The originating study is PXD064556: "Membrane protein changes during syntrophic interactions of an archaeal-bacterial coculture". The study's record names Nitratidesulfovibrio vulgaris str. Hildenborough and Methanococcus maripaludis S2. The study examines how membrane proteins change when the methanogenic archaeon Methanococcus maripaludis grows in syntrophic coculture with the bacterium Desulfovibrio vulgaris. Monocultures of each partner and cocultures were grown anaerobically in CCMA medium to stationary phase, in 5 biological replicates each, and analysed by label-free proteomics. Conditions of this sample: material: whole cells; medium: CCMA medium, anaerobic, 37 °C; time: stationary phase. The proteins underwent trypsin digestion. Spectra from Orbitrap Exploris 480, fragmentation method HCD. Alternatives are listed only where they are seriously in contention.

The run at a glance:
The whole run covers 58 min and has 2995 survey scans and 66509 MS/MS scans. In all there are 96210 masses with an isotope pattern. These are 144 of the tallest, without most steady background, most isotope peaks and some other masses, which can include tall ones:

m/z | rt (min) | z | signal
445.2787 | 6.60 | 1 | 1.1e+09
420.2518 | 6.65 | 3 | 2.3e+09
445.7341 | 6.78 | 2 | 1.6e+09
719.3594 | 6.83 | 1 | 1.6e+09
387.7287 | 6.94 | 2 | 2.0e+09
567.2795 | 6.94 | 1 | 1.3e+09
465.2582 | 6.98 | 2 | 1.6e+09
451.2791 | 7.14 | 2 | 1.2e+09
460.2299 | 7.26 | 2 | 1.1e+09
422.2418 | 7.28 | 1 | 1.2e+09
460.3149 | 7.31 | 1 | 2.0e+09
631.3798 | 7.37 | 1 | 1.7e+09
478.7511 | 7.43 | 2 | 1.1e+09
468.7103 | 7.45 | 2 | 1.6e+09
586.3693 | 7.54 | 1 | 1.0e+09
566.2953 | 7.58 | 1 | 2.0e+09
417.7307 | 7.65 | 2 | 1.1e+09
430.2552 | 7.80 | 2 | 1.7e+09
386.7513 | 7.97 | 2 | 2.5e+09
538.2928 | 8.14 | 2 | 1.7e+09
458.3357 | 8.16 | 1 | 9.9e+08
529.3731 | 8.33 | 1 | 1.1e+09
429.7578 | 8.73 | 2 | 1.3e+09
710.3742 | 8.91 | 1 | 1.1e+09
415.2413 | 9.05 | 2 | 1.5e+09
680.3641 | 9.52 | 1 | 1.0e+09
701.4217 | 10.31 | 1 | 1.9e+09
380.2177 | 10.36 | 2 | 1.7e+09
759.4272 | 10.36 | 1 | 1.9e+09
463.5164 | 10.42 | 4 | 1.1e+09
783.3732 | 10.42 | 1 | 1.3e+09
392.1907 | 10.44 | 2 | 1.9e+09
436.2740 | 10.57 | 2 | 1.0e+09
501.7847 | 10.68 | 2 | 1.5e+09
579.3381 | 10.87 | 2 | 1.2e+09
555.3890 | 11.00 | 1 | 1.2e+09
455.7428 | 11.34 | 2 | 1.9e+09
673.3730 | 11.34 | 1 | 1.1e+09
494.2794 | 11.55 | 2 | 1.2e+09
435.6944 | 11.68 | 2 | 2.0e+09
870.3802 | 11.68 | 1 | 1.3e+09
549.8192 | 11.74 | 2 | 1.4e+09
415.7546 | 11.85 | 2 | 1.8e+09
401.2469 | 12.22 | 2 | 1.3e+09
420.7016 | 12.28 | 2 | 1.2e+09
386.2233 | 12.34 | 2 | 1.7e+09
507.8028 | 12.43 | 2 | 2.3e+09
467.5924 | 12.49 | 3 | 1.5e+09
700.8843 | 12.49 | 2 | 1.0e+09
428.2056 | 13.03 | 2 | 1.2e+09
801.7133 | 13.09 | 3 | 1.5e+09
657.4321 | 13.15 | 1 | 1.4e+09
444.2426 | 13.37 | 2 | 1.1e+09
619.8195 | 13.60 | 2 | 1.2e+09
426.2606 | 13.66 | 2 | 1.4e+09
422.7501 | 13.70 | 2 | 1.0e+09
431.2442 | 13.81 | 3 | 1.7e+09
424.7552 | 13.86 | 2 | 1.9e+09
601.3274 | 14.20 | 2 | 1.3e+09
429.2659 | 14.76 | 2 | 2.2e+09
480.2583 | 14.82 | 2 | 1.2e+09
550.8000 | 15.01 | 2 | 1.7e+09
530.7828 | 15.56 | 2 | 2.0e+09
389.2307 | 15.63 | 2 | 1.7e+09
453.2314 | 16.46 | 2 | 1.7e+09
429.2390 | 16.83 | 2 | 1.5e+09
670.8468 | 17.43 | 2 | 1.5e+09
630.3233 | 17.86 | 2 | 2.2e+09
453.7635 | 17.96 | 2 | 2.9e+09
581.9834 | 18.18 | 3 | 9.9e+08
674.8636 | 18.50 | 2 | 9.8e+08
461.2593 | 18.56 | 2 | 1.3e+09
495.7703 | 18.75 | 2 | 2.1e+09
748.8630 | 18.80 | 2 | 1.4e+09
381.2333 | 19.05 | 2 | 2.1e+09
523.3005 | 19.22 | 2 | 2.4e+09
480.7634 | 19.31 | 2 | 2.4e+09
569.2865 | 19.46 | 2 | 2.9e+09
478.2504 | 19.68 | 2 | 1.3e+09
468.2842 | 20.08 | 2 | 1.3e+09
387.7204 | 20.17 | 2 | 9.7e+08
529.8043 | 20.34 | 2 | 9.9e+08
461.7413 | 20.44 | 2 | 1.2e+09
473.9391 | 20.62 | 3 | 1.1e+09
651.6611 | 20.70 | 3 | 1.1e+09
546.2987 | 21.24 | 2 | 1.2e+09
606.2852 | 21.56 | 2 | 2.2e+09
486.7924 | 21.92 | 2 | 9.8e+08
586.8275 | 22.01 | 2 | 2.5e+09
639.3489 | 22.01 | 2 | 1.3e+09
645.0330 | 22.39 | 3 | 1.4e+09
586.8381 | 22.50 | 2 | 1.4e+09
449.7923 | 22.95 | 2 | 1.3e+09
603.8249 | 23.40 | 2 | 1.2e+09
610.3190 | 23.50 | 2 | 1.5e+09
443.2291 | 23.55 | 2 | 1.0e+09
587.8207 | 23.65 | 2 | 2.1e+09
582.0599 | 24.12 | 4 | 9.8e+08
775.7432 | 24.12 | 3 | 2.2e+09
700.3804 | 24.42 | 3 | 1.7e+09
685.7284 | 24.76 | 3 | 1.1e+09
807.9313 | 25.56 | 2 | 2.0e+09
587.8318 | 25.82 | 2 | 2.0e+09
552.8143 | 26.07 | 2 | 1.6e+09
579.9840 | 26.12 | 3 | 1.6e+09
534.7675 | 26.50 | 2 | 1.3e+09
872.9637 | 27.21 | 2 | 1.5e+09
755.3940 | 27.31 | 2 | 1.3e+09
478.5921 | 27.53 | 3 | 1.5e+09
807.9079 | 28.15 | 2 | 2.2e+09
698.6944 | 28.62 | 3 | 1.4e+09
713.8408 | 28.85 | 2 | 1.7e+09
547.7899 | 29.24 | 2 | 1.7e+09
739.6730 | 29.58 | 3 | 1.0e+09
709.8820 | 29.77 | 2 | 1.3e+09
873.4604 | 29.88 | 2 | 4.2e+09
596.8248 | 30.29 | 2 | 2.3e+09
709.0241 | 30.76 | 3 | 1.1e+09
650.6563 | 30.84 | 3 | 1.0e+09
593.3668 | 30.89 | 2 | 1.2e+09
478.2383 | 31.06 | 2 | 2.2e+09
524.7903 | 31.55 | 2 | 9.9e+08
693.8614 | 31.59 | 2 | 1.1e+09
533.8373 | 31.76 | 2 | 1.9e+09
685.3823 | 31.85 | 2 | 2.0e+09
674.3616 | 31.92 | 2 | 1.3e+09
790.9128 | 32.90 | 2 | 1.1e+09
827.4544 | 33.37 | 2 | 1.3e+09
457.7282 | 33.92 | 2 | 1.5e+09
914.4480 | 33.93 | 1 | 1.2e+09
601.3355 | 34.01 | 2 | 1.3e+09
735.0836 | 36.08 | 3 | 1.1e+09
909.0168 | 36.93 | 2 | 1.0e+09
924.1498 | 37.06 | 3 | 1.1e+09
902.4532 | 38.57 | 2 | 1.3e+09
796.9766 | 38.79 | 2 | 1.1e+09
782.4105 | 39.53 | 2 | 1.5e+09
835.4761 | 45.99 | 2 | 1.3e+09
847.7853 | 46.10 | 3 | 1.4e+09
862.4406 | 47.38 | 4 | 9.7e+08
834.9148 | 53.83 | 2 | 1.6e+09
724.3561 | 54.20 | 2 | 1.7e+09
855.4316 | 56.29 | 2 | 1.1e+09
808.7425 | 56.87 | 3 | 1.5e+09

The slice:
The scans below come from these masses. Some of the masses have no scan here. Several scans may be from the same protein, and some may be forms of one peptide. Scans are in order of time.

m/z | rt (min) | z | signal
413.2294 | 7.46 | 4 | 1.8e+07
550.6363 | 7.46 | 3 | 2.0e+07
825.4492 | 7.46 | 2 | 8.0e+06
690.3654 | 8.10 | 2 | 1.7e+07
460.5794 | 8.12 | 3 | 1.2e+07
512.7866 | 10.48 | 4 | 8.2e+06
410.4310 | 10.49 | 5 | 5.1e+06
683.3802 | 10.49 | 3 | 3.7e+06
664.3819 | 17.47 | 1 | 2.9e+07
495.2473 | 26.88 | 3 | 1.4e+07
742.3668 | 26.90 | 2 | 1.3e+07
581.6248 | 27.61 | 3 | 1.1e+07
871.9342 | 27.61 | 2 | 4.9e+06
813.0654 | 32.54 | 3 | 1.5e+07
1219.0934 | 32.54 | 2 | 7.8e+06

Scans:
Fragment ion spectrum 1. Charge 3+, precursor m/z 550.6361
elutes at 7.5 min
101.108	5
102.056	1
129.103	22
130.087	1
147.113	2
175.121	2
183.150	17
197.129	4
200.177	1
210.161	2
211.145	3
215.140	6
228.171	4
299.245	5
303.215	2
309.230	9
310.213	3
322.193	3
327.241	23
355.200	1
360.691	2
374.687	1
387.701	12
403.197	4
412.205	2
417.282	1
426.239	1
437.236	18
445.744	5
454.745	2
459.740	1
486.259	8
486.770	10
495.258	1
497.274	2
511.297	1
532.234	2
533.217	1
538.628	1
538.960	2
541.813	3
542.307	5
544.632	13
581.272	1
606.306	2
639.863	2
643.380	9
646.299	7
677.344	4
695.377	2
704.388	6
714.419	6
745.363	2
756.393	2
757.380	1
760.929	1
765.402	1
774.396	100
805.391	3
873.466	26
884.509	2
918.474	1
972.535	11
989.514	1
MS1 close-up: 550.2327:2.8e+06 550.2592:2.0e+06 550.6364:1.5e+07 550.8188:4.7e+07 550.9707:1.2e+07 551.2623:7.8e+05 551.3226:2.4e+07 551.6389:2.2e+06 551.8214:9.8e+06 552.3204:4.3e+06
Interpreted peaks:
  147.113 y1
  417.282 y4
  643.380 y6
  322.193 y6++
  714.419 y7
  884.509 y9
  511.297 y10++
  639.863 y12++
  704.388 y13++
  760.929 y14++
  412.205 b7++
  129.103 y1-H2O
  130.087 y1-NH3
  695.377 y13-H2O++
  374.687 b6-H2O++
  805.391 b7-H2O
  403.197 b7-H2O++
  918.474 b8-H2O
  459.740 b8-H2O++
  989.514 b9-H2O
  495.258 b9-H2O++
  102.056 a1
  215.140 a2
  544.632 precursor-H2O+++
  101.108 imm(K)
Top candidate: EIEKEHGIAPEKAAK (confidence 99%)
Source protein: Response regulator (DVU_1427, Q72C57, Nitratidesulfovibrio vulgaris)
Another precursor seems to contribute: KVVPAGMDRK/2 at m/z 550.82, with b2 228.171, y2 303.215, b3 327.241, y5 606.306, y6 677.344, y7 774.396, y8 873.466, y9 972.535

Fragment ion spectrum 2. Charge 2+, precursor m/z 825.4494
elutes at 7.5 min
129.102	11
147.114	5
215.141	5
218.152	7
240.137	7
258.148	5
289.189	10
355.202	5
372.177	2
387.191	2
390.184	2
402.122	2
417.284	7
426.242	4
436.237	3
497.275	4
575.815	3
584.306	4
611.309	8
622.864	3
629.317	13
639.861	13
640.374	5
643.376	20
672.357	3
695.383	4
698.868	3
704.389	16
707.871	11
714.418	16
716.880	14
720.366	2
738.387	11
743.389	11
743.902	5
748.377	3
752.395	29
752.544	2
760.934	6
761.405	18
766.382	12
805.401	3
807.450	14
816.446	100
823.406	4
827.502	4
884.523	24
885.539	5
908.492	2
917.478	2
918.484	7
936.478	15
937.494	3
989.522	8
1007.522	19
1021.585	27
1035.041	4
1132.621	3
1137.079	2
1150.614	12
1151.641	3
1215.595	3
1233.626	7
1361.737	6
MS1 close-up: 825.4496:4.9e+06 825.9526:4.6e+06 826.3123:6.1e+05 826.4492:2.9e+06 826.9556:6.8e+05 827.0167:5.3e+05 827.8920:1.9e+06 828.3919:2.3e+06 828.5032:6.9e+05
Same neutral mass as scan 1, at another charge and at about the same time. The peaks in common include scan 1's y1, y4, y6, y7, y9, y12++, y13++ and y14++.
Interpreted peaks:
  147.114 y1
  218.152 y2
  289.189 y3
  417.284 y4
  643.376 y6
  714.418 y7
  827.502 y8
  884.523 y9
  1021.585 y10
  1150.614 y11
  575.815 y11++
  639.861 y12++
  704.389 y13++
  760.934 y14++
  372.177 b3
  629.317 b5
  766.382 b6
  823.406 b7
  936.478 b8
  1007.522 b9
  1233.626 b11
  1361.737 b12
  716.880 b13++
  752.395 b14++
  129.102 y1-H2O
  1132.621 y11-H2O
  695.383 y13-H2O++
  611.309 b5-H2O
  748.377 b6-H2O
  805.401 b7-H2O
  918.484 b8-H2O
  989.522 b9-H2O
  1215.595 b11-H2O
  672.357 b12-H2O++
  707.871 b13-H2O++
  743.389 b14-H2O++
  215.141 a2
  738.387 a6
  908.492 a8
  816.446 precursor-H2O++
  240.137 EK-H2O internal
  258.148 EK internal
  355.202 PEK internal
  387.191 EKE internal
  497.275 PEKAA internal
Top candidate: EIEKEHGIAPEKAAK (confidence 99%)
Source protein: Response regulator (DVU_1427, Q72C57, Nitratidesulfovibrio vulgaris)

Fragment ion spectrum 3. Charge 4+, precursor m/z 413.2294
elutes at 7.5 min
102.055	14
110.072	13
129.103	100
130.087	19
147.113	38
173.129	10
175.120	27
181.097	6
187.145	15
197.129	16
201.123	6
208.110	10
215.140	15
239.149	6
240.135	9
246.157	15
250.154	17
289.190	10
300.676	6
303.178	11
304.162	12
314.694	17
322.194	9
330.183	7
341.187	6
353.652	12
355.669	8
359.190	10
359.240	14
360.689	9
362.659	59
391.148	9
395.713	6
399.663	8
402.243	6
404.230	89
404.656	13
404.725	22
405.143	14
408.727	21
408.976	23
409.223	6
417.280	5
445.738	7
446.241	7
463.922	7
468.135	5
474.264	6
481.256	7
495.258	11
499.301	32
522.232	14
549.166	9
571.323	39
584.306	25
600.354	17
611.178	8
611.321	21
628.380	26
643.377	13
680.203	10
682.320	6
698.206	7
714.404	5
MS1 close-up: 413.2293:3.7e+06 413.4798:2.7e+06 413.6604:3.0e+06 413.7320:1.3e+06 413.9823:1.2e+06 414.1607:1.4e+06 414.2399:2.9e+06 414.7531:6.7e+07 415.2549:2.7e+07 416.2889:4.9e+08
The same neutral mass as scan 1, in a different charge state and at about the same time. Recurring here: that scan's y1, y4, y6, y6++ and y7.
Interpreted peaks:
  147.113 y1
  289.190 y3
  417.280 y4
  643.377 y6
  322.194 y6++
  714.404 y7
  129.103 y1-H2O
  130.087 y1-NH3
  201.123 y2-NH3
  495.258 b9-H2O++
  102.055 a1
  215.140 a2
  408.727 precursor-H2O++++
  408.976 precursor-NH3++++
  110.072 imm(H)
  409.223 precursor-NH3++++ 13C
Top candidate: EIEKEHGIAPEKAAK (confidence 90%)
Source protein: Response regulator (DVU_1427, Q72C57, Nitratidesulfovibrio vulgaris)

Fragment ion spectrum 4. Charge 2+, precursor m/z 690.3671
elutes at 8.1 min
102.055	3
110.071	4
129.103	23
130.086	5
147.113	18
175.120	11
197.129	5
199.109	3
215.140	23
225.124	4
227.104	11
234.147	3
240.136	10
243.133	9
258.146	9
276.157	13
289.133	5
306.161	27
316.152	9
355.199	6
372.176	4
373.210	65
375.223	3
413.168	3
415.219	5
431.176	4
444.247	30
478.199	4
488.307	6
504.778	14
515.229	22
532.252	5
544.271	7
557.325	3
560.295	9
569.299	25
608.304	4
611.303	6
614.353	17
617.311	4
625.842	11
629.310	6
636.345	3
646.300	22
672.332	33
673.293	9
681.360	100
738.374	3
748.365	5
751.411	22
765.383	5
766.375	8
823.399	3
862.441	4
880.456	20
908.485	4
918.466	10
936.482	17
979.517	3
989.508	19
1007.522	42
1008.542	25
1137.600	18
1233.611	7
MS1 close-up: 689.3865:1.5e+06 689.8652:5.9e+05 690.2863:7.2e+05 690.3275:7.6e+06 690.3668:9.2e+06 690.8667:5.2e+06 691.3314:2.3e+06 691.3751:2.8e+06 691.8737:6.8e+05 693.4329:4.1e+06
Relative to scan 2, the neutral mass is about 270.16 Da lighter. Recurring here: that scan's b3, b5, b6, b7, b8, b9, b11 and y1. Shifted by that mass, divided by the ion's charge: scan 2's b14++ to 617.311 (b11++ here), y6 to 373.210 (y3 here), y7 to 444.247 (y4 here), y8 to 557.325 (y5 here), y9 to 614.353 (y6 here).
Interpreted peaks:
  147.113 y1
  276.157 y2
  373.210 y3
  444.247 y4
  557.325 y5
  614.353 y6
  751.411 y7
  880.456 y8
  1008.542 y9
  504.778 y9++
  1137.600 y10
  569.299 y10++
  625.842 y11++
  243.133 b2
  372.176 b3
  629.310 b5
  766.375 b6
  823.399 b7
  936.482 b8
  1007.522 b9
  1233.611 b11
  617.311 b11++
  129.103 y1-H2O
  130.086 y1-NH3
  258.146 y2-H2O
  355.199 y3-H2O
  862.441 y8-H2O
  560.295 y10-H2O++
  225.124 b2-H2O
  611.303 b5-H2O
  748.365 b6-H2O
  918.466 b8-H2O
  989.508 b9-H2O
  544.271 b10-NH3++
  608.304 b11-H2O++
  102.055 a1
  215.140 a2
  908.485 a8
  979.517 a9
  681.360 precursor-H2O++
  199.109 PE-CO internal
  227.104 PE internal
  110.071 imm(H)
Top candidate: EIEKEHGIAPEK (confidence 99%)
Source protein: Response regulator (DVU_1427, Q72C57, Nitratidesulfovibrio vulgaris)

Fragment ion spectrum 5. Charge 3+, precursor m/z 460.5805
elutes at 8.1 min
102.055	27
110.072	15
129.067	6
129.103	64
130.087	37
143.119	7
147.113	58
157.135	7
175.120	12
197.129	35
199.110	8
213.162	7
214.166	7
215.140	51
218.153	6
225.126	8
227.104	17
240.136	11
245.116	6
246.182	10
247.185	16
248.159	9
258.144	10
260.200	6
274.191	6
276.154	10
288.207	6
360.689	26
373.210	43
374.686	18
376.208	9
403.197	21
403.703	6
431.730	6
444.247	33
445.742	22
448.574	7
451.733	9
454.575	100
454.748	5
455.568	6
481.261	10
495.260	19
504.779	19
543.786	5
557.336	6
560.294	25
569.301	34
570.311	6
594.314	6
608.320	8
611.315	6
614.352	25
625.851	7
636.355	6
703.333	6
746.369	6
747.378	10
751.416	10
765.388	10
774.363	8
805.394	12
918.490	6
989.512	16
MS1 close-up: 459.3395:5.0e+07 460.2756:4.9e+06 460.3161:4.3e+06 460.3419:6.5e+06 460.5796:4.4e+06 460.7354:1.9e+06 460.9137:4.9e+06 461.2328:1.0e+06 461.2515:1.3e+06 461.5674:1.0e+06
The same neutral mass as scan 4, in a different charge state and at about the same time. The peaks in common include scan 4's y2, y3, y4, y5, y6, y7, y9++ and y10++.
Interpreted peaks:
  147.113 y1
  276.154 y2
  373.210 y3
  444.247 y4
  557.336 y5
  614.352 y6
  751.416 y7
  376.208 y7++
  504.779 y9++
  569.301 y10++
  129.103 y1-H2O
  130.087 y1-NH3
  258.144 y2-H2O
  431.730 y8-H2O++
  560.294 y10-H2O++
  225.126 b2-H2O
  374.686 b6-H2O++
  805.394 b7-H2O
  403.197 b7-H2O++
  989.512 b9-H2O
  495.260 b9-H2O++
  543.786 b10-H2O++
  102.055 a1
  215.140 a2
  454.575 precursor-H2O+++
  199.110 PE-CO internal
  227.104 PE internal
  110.072 imm(H)
Top candidate: EIEKEHGIAPEK (confidence 99%)
Source protein: Response regulator (DVU_1427, Q72C57, Nitratidesulfovibrio vulgaris)

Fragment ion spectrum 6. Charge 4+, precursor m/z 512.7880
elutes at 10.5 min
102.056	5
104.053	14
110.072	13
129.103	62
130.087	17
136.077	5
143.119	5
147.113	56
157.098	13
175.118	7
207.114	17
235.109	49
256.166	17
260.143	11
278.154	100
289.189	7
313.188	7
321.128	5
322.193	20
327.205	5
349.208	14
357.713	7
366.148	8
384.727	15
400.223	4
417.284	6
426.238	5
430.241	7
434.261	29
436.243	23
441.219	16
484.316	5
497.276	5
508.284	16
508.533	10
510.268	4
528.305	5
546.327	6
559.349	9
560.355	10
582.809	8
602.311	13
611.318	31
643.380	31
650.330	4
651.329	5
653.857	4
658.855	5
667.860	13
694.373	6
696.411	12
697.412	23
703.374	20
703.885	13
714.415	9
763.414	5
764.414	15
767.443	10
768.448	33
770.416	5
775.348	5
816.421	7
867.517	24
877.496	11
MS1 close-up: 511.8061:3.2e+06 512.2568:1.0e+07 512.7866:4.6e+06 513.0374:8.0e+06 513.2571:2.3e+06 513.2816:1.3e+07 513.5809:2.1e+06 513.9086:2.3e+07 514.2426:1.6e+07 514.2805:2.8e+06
Compared with scan 3, this peptide measures about 398.23 Da heavier. The peaks in common include scan 3's y1, y3, y4, y6, y6++ and y7.
Interpreted peaks:
  147.113 y1
  289.189 y3
  417.284 y4
  546.327 y5
  643.380 y6
  322.193 y6++
  714.415 y7
  357.713 y7++
  770.416 b6
  582.809 b9++
  611.318 b10++
  667.860 b11++
  703.374 b12++
  816.421 b14++
  129.103 y1-H2O
  130.087 y1-NH3
  313.188 y6-H2O++
  696.411 y7-H2O
  510.268 b4-H2O
  602.311 b10-H2O++
  658.855 b11-H2O++
  694.373 b12-H2O++
  102.056 a1
  508.284 precursor-H2O++++
  508.533 precursor-NH3++++
  400.223 EKAA internal
  426.238 APEK internal
  497.276 PEKAA internal
  110.072 imm(H)
Top candidate: EIREIEKEHGIAPEKAAK (confidence 99%)
Source protein: Response regulator (DVU_1427, Q72C57, Nitratidesulfovibrio vulgaris)
Another precursor seems to contribute: GVVAHGELLK/2 at m/z 511.81, with b2 157.098, b3 256.166, b4 327.205, y5 559.349, b7 650.330, b8 763.414, y7 767.443

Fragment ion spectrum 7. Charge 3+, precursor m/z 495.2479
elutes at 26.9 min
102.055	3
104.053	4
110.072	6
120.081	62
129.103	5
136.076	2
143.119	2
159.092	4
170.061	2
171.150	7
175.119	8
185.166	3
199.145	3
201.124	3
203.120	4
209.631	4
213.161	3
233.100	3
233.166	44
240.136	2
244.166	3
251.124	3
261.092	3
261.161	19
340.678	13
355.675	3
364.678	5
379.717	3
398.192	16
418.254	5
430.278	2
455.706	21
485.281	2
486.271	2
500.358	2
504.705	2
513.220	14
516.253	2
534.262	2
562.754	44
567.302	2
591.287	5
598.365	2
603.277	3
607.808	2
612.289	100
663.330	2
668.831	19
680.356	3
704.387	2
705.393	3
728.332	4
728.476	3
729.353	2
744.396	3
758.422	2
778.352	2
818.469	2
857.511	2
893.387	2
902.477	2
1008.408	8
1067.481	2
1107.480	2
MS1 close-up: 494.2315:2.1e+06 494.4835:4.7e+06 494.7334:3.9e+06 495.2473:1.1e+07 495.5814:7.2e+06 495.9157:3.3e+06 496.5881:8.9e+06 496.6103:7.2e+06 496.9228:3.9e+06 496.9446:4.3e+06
Interpreted peaks:
  175.119 y1
  418.254 y3
  209.631 y3++
  680.356 y5
  340.678 y5++
  398.192 y6++
  455.706 y7++
  513.220 y8++
  562.754 y9++
  612.289 y10++
  668.831 y11++
  261.161 b2
  516.253 y4-NH3
  778.352 y6-NH3
  1008.408 y8-NH3
  504.705 y8-NH3++
  1107.480 y9-NH3
  603.277 y10-H2O++
  233.166 a2
  171.150 VV-CO internal
  185.166 LV-CO internal
  199.145 VV internal
  213.161 LV internal
  120.081 imm(F)
Top candidate: FLVVDDDFDSRR (confidence 99%)
Source protein: Response regulator (DVU_1427, Q72C57, Nitratidesulfovibrio vulgaris)

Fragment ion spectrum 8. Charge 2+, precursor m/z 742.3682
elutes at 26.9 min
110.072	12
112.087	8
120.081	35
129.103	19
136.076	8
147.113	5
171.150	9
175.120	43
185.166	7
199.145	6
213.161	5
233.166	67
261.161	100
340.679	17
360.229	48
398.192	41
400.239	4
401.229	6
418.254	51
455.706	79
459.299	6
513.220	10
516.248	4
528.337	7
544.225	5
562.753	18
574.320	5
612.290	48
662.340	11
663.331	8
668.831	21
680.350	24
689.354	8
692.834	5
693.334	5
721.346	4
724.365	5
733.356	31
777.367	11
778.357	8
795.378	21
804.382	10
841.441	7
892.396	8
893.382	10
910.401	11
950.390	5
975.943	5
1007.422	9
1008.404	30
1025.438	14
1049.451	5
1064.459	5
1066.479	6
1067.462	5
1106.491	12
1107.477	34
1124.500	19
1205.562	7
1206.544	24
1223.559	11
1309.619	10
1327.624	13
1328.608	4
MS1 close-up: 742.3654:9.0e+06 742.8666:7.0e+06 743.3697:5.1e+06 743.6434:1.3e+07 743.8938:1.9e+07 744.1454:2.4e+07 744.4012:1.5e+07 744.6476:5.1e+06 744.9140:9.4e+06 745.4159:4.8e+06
The same neutral mass as scan 7, at another charge and at about the same time. Recurring here: scan 7's y3, y5, y6++, y7++, y8++, y9++, y10++ and y11++.
Interpreted peaks:
  175.120 y1
  418.254 y3
  680.350 y5
  795.378 y6
  398.192 y6++
  910.401 y7
  455.706 y7++
  1025.438 y8
  513.220 y8++
  1124.500 y9
  562.753 y9++
  612.290 y10++
  668.831 y11++
  261.161 b2
  360.229 b3
  459.299 b4
  574.320 b5
  689.354 b6
  804.382 b7
  1066.479 b9
  1309.619 b11
  401.229 y3-NH3
  662.340 y5-H2O
  663.331 y5-NH3
  777.367 y6-H2O
  778.357 y6-NH3
  892.396 y7-H2O
  893.382 y7-NH3
  1007.422 y8-H2O
  1008.404 y8-NH3
  1106.491 y9-H2O
  1107.477 y9-NH3
  1205.562 y10-H2O
  1206.544 y10-NH3
  233.166 a2
  733.356 precursor-H2O++
  171.150 VV-CO internal
  185.166 LV-CO internal
  199.145 VV internal
  213.161 LV internal
  112.087 imm(R-NH3)
  120.081 imm(F)
Top candidate: FLVVDDDFDSRR (confidence 99%)
Source protein: Response regulator (DVU_1427, Q72C57, Nitratidesulfovibrio vulgaris)

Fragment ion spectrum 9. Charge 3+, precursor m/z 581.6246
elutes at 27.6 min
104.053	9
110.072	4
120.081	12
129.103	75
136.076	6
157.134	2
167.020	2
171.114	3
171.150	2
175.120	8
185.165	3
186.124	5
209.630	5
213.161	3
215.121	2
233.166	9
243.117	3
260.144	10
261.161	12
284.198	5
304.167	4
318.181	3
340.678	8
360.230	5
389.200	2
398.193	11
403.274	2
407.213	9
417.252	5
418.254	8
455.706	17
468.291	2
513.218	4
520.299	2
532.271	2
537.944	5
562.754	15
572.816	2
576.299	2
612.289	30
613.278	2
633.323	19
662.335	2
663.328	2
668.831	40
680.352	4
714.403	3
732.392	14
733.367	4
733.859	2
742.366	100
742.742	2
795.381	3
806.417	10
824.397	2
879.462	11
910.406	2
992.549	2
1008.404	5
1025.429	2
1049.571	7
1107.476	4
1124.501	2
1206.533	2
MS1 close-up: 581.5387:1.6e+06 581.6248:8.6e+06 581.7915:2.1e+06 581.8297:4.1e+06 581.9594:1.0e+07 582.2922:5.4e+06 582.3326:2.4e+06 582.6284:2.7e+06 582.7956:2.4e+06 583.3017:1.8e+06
Compared with scan 7, this peptide measures about 259.13 Da heavier. Shared peaks include scan 7's y5, y5++, y6++, y7++, y8++, y9++, y10++ and y11++. Moved by the same mass: scan 7's b2 to 520.299 (b4 here).
Interpreted peaks:
  175.120 y1
  418.254 y3
  209.630 y3++
  680.352 y5
  340.678 y5++
  795.381 y6
  398.193 y6++
  910.406 y7
  455.706 y7++
  1025.429 y8
  513.218 y8++
  1124.501 y9
  562.754 y9++
  612.289 y10++
  668.831 y11++
  742.366 y12++
  806.417 y13++
  537.944 y13+++
  260.144 b2
  407.213 b3
  520.299 b4
  662.335 y5-H2O
  663.328 y5-NH3
  1008.404 y8-NH3
  1107.476 y9-NH3
  1206.533 y10-NH3
  733.367 y12-H2O++
  733.859 y12-NH3++
  243.117 b2-NH3
  389.200 b3-H2O
  185.165 LV-CO internal
  213.161 LV internal
  233.166 FL-CO internal
  261.161 FL internal
  360.230 FLV internal
  104.053 imm(M)
  120.081 imm(F)
Top candidate: MKFLVVDDDFDSRR (confidence 99%)
Source protein: Response regulator (DVU_1427, Q72C57, Nitratidesulfovibrio vulgaris)

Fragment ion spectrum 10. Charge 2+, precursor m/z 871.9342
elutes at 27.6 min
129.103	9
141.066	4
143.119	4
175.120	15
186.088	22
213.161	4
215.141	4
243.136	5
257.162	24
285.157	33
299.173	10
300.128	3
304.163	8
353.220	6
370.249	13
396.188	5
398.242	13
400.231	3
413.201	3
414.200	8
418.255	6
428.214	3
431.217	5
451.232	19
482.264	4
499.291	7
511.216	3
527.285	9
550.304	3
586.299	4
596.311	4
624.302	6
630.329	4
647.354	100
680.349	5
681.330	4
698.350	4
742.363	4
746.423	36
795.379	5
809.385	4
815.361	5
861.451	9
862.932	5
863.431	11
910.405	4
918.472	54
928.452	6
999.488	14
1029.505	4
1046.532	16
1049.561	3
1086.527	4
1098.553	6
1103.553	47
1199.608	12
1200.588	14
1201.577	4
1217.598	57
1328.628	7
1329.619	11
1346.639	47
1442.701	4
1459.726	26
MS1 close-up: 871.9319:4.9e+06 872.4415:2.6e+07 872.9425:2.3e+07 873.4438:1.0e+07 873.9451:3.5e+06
Same neutral mass as scan 9, at another charge and at about the same time. Recurring here: that scan's y1, y3, y5, y6, y7 and y12++.
Interpreted peaks:
  175.120 y1
  418.255 y3
  680.349 y5
  795.379 y6
  910.405 y7
  742.363 y12++
  862.932 precursor-H2O++
Top candidate: MKFLVVDDDFDSRR (confidence 90%)
Source protein: Response regulator (DVU_1427, Q72C57, Nitratidesulfovibrio vulgaris)
Another precursor seems to contribute: GGAVLENGQGDVPVFER/2 at m/z 872.45, with b3 186.088, b4 285.157, y2 304.163, b5 398.242, y3 451.232, b6 527.285, y4 550.304, y5 647.354, b8 698.350, y6 746.423, y7 861.451, y8 918.472, y9 1046.532, y10 1103.553, y11 1217.598, y12 1346.639, y13 1459.726

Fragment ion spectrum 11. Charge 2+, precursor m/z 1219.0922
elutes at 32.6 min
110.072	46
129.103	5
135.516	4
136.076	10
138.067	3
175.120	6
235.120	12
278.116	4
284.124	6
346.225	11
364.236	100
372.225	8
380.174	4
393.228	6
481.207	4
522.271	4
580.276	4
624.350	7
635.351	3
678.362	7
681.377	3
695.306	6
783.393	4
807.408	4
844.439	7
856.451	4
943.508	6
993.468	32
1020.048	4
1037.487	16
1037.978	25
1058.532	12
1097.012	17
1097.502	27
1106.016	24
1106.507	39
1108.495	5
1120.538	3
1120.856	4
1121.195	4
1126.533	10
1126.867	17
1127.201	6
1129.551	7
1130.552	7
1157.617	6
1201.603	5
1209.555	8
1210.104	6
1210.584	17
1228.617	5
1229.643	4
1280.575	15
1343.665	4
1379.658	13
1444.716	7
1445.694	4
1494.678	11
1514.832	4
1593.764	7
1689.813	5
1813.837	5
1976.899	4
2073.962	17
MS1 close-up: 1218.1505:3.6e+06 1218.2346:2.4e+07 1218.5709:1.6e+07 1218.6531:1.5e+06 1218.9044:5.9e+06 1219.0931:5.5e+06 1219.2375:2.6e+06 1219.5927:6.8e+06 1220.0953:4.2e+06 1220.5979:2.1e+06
Interpreted peaks:
  175.120 y1
  393.228 y3
  522.271 y4
  678.362 y6
  807.408 y7
  993.468 y9
  1108.495 y10
  1209.555 y11
  1280.575 y12
  1379.658 y13
  1494.678 y14
  1593.764 y15
  1813.837 y17
  1976.899 y18
  2073.962 y19
  1037.487 y19++
  1106.016 y20++
  364.236 b3
  624.350 b5
  681.377 b6
  844.439 b7
  943.508 b8
  1058.532 b9
  1157.617 b10
  1444.716 b13
  1097.012 y20-H2O++
  1097.502 y20-NH3++
  346.225 b3-H2O
  1210.104 precursor-H2O++
  1210.584 precursor-NH3++
  235.120 HP internal
  695.306 PYGYVD internal
  110.072 imm(H)
  136.076 imm(Y)
Top candidate: LLHPYGYVDVATDGEEGVEAFR (confidence 99%)
Source protein: Response regulator (DVU_1427, Q72C57, Nitratidesulfovibrio vulgaris)

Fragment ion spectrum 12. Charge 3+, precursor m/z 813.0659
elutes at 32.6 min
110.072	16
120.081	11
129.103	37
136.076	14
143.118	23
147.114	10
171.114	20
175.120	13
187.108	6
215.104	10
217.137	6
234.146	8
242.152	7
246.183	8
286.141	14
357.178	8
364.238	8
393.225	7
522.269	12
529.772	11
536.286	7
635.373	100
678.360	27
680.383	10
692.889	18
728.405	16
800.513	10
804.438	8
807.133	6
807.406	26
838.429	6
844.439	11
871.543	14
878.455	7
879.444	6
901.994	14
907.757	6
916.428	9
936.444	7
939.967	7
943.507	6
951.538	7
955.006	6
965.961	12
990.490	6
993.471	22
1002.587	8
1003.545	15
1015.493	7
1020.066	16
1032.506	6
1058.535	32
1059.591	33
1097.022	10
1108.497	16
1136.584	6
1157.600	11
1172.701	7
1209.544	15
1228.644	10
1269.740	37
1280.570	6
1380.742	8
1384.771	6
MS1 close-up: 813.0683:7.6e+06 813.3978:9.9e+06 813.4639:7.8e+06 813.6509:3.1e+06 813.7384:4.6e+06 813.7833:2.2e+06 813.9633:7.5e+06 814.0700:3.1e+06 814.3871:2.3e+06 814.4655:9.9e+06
Same neutral mass as scan 11, in a different charge state and at about the same time. Shared peaks include that scan's y3, y4, y6, y7, y9, y10, y11 and y12.
Interpreted peaks:
  175.120 y1
  393.225 y3
  522.269 y4
  678.360 y6
  807.406 y7
  936.444 y8
  993.471 y9
  1108.497 y10
  1209.544 y11
  1280.570 y12
  364.238 b3
  844.439 b7
  943.507 b8
  1058.535 b9
  529.772 b9++
  1157.600 b10
  1228.644 b11
  286.141 DVA internal
  110.072 imm(H)
  120.081 imm(F)
  136.076 imm(Y)
Top candidate: LLHPYGYVDVATDGEEGVEAFR (confidence 99%)
Source protein: Response regulator (DVU_1427, Q72C57, Nitratidesulfovibrio vulgaris)
Another precursor seems to contribute: GIADPLGMAGVRLEVK/2 at m/z 813.47, with y1 147.114, b2 171.114, b3 242.152, y2 246.183, b4 357.178, y8 871.543, y9 1002.587, y12 1269.740, b14 1380.742, y13 1384.771

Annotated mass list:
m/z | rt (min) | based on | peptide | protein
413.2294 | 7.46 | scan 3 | EIEKEHGIAPEKAAK | Response regulator (Q72C57)
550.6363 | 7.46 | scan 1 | EIEKEHGIAPEKAAK | Response regulator (Q72C57)
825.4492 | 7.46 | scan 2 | EIEKEHGIAPEKAAK | Response regulator (Q72C57)
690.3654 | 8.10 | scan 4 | EIEKEHGIAPEK | Response regulator (Q72C57)
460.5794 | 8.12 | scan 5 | EIEKEHGIAPEK | Response regulator (Q72C57)
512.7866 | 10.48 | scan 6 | EIREIEKEHGIAPEKAAK | Response regulator (Q72C57)
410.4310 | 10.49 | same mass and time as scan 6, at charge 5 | EIREIEKEHGIAPEKAAK | Response regulator (Q72C57)
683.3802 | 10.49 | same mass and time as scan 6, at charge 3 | EIREIEKEHGIAPEKAAK | Response regulator (Q72C57)
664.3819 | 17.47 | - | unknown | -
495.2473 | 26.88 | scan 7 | FLVVDDDFDSRR | Response regulator (Q72C57)
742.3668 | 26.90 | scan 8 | FLVVDDDFDSRR | Response regulator (Q72C57)
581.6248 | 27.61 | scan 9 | MKFLVVDDDFDSRR | Response regulator (Q72C57)
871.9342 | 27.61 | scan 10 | MKFLVVDDDFDSRR | Response regulator (Q72C57)
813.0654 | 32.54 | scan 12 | LLHPYGYVDVATDGEEGVEAFR | Response regulator (Q72C57)
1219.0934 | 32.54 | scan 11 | LLHPYGYVDVATDGEEGVEAFR | Response regulator (Q72C57)

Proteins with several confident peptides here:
- Scans 1, 2, 3, 4, 5, 6, 7, 8, 9, 10, 11 and 12: 6 peptides of Response regulator (DVU_1427, Q72C57, Nitratidesulfovibrio vulgaris). These scans cover residues 1-14, 19-40 and 69-86 of its 137 residues.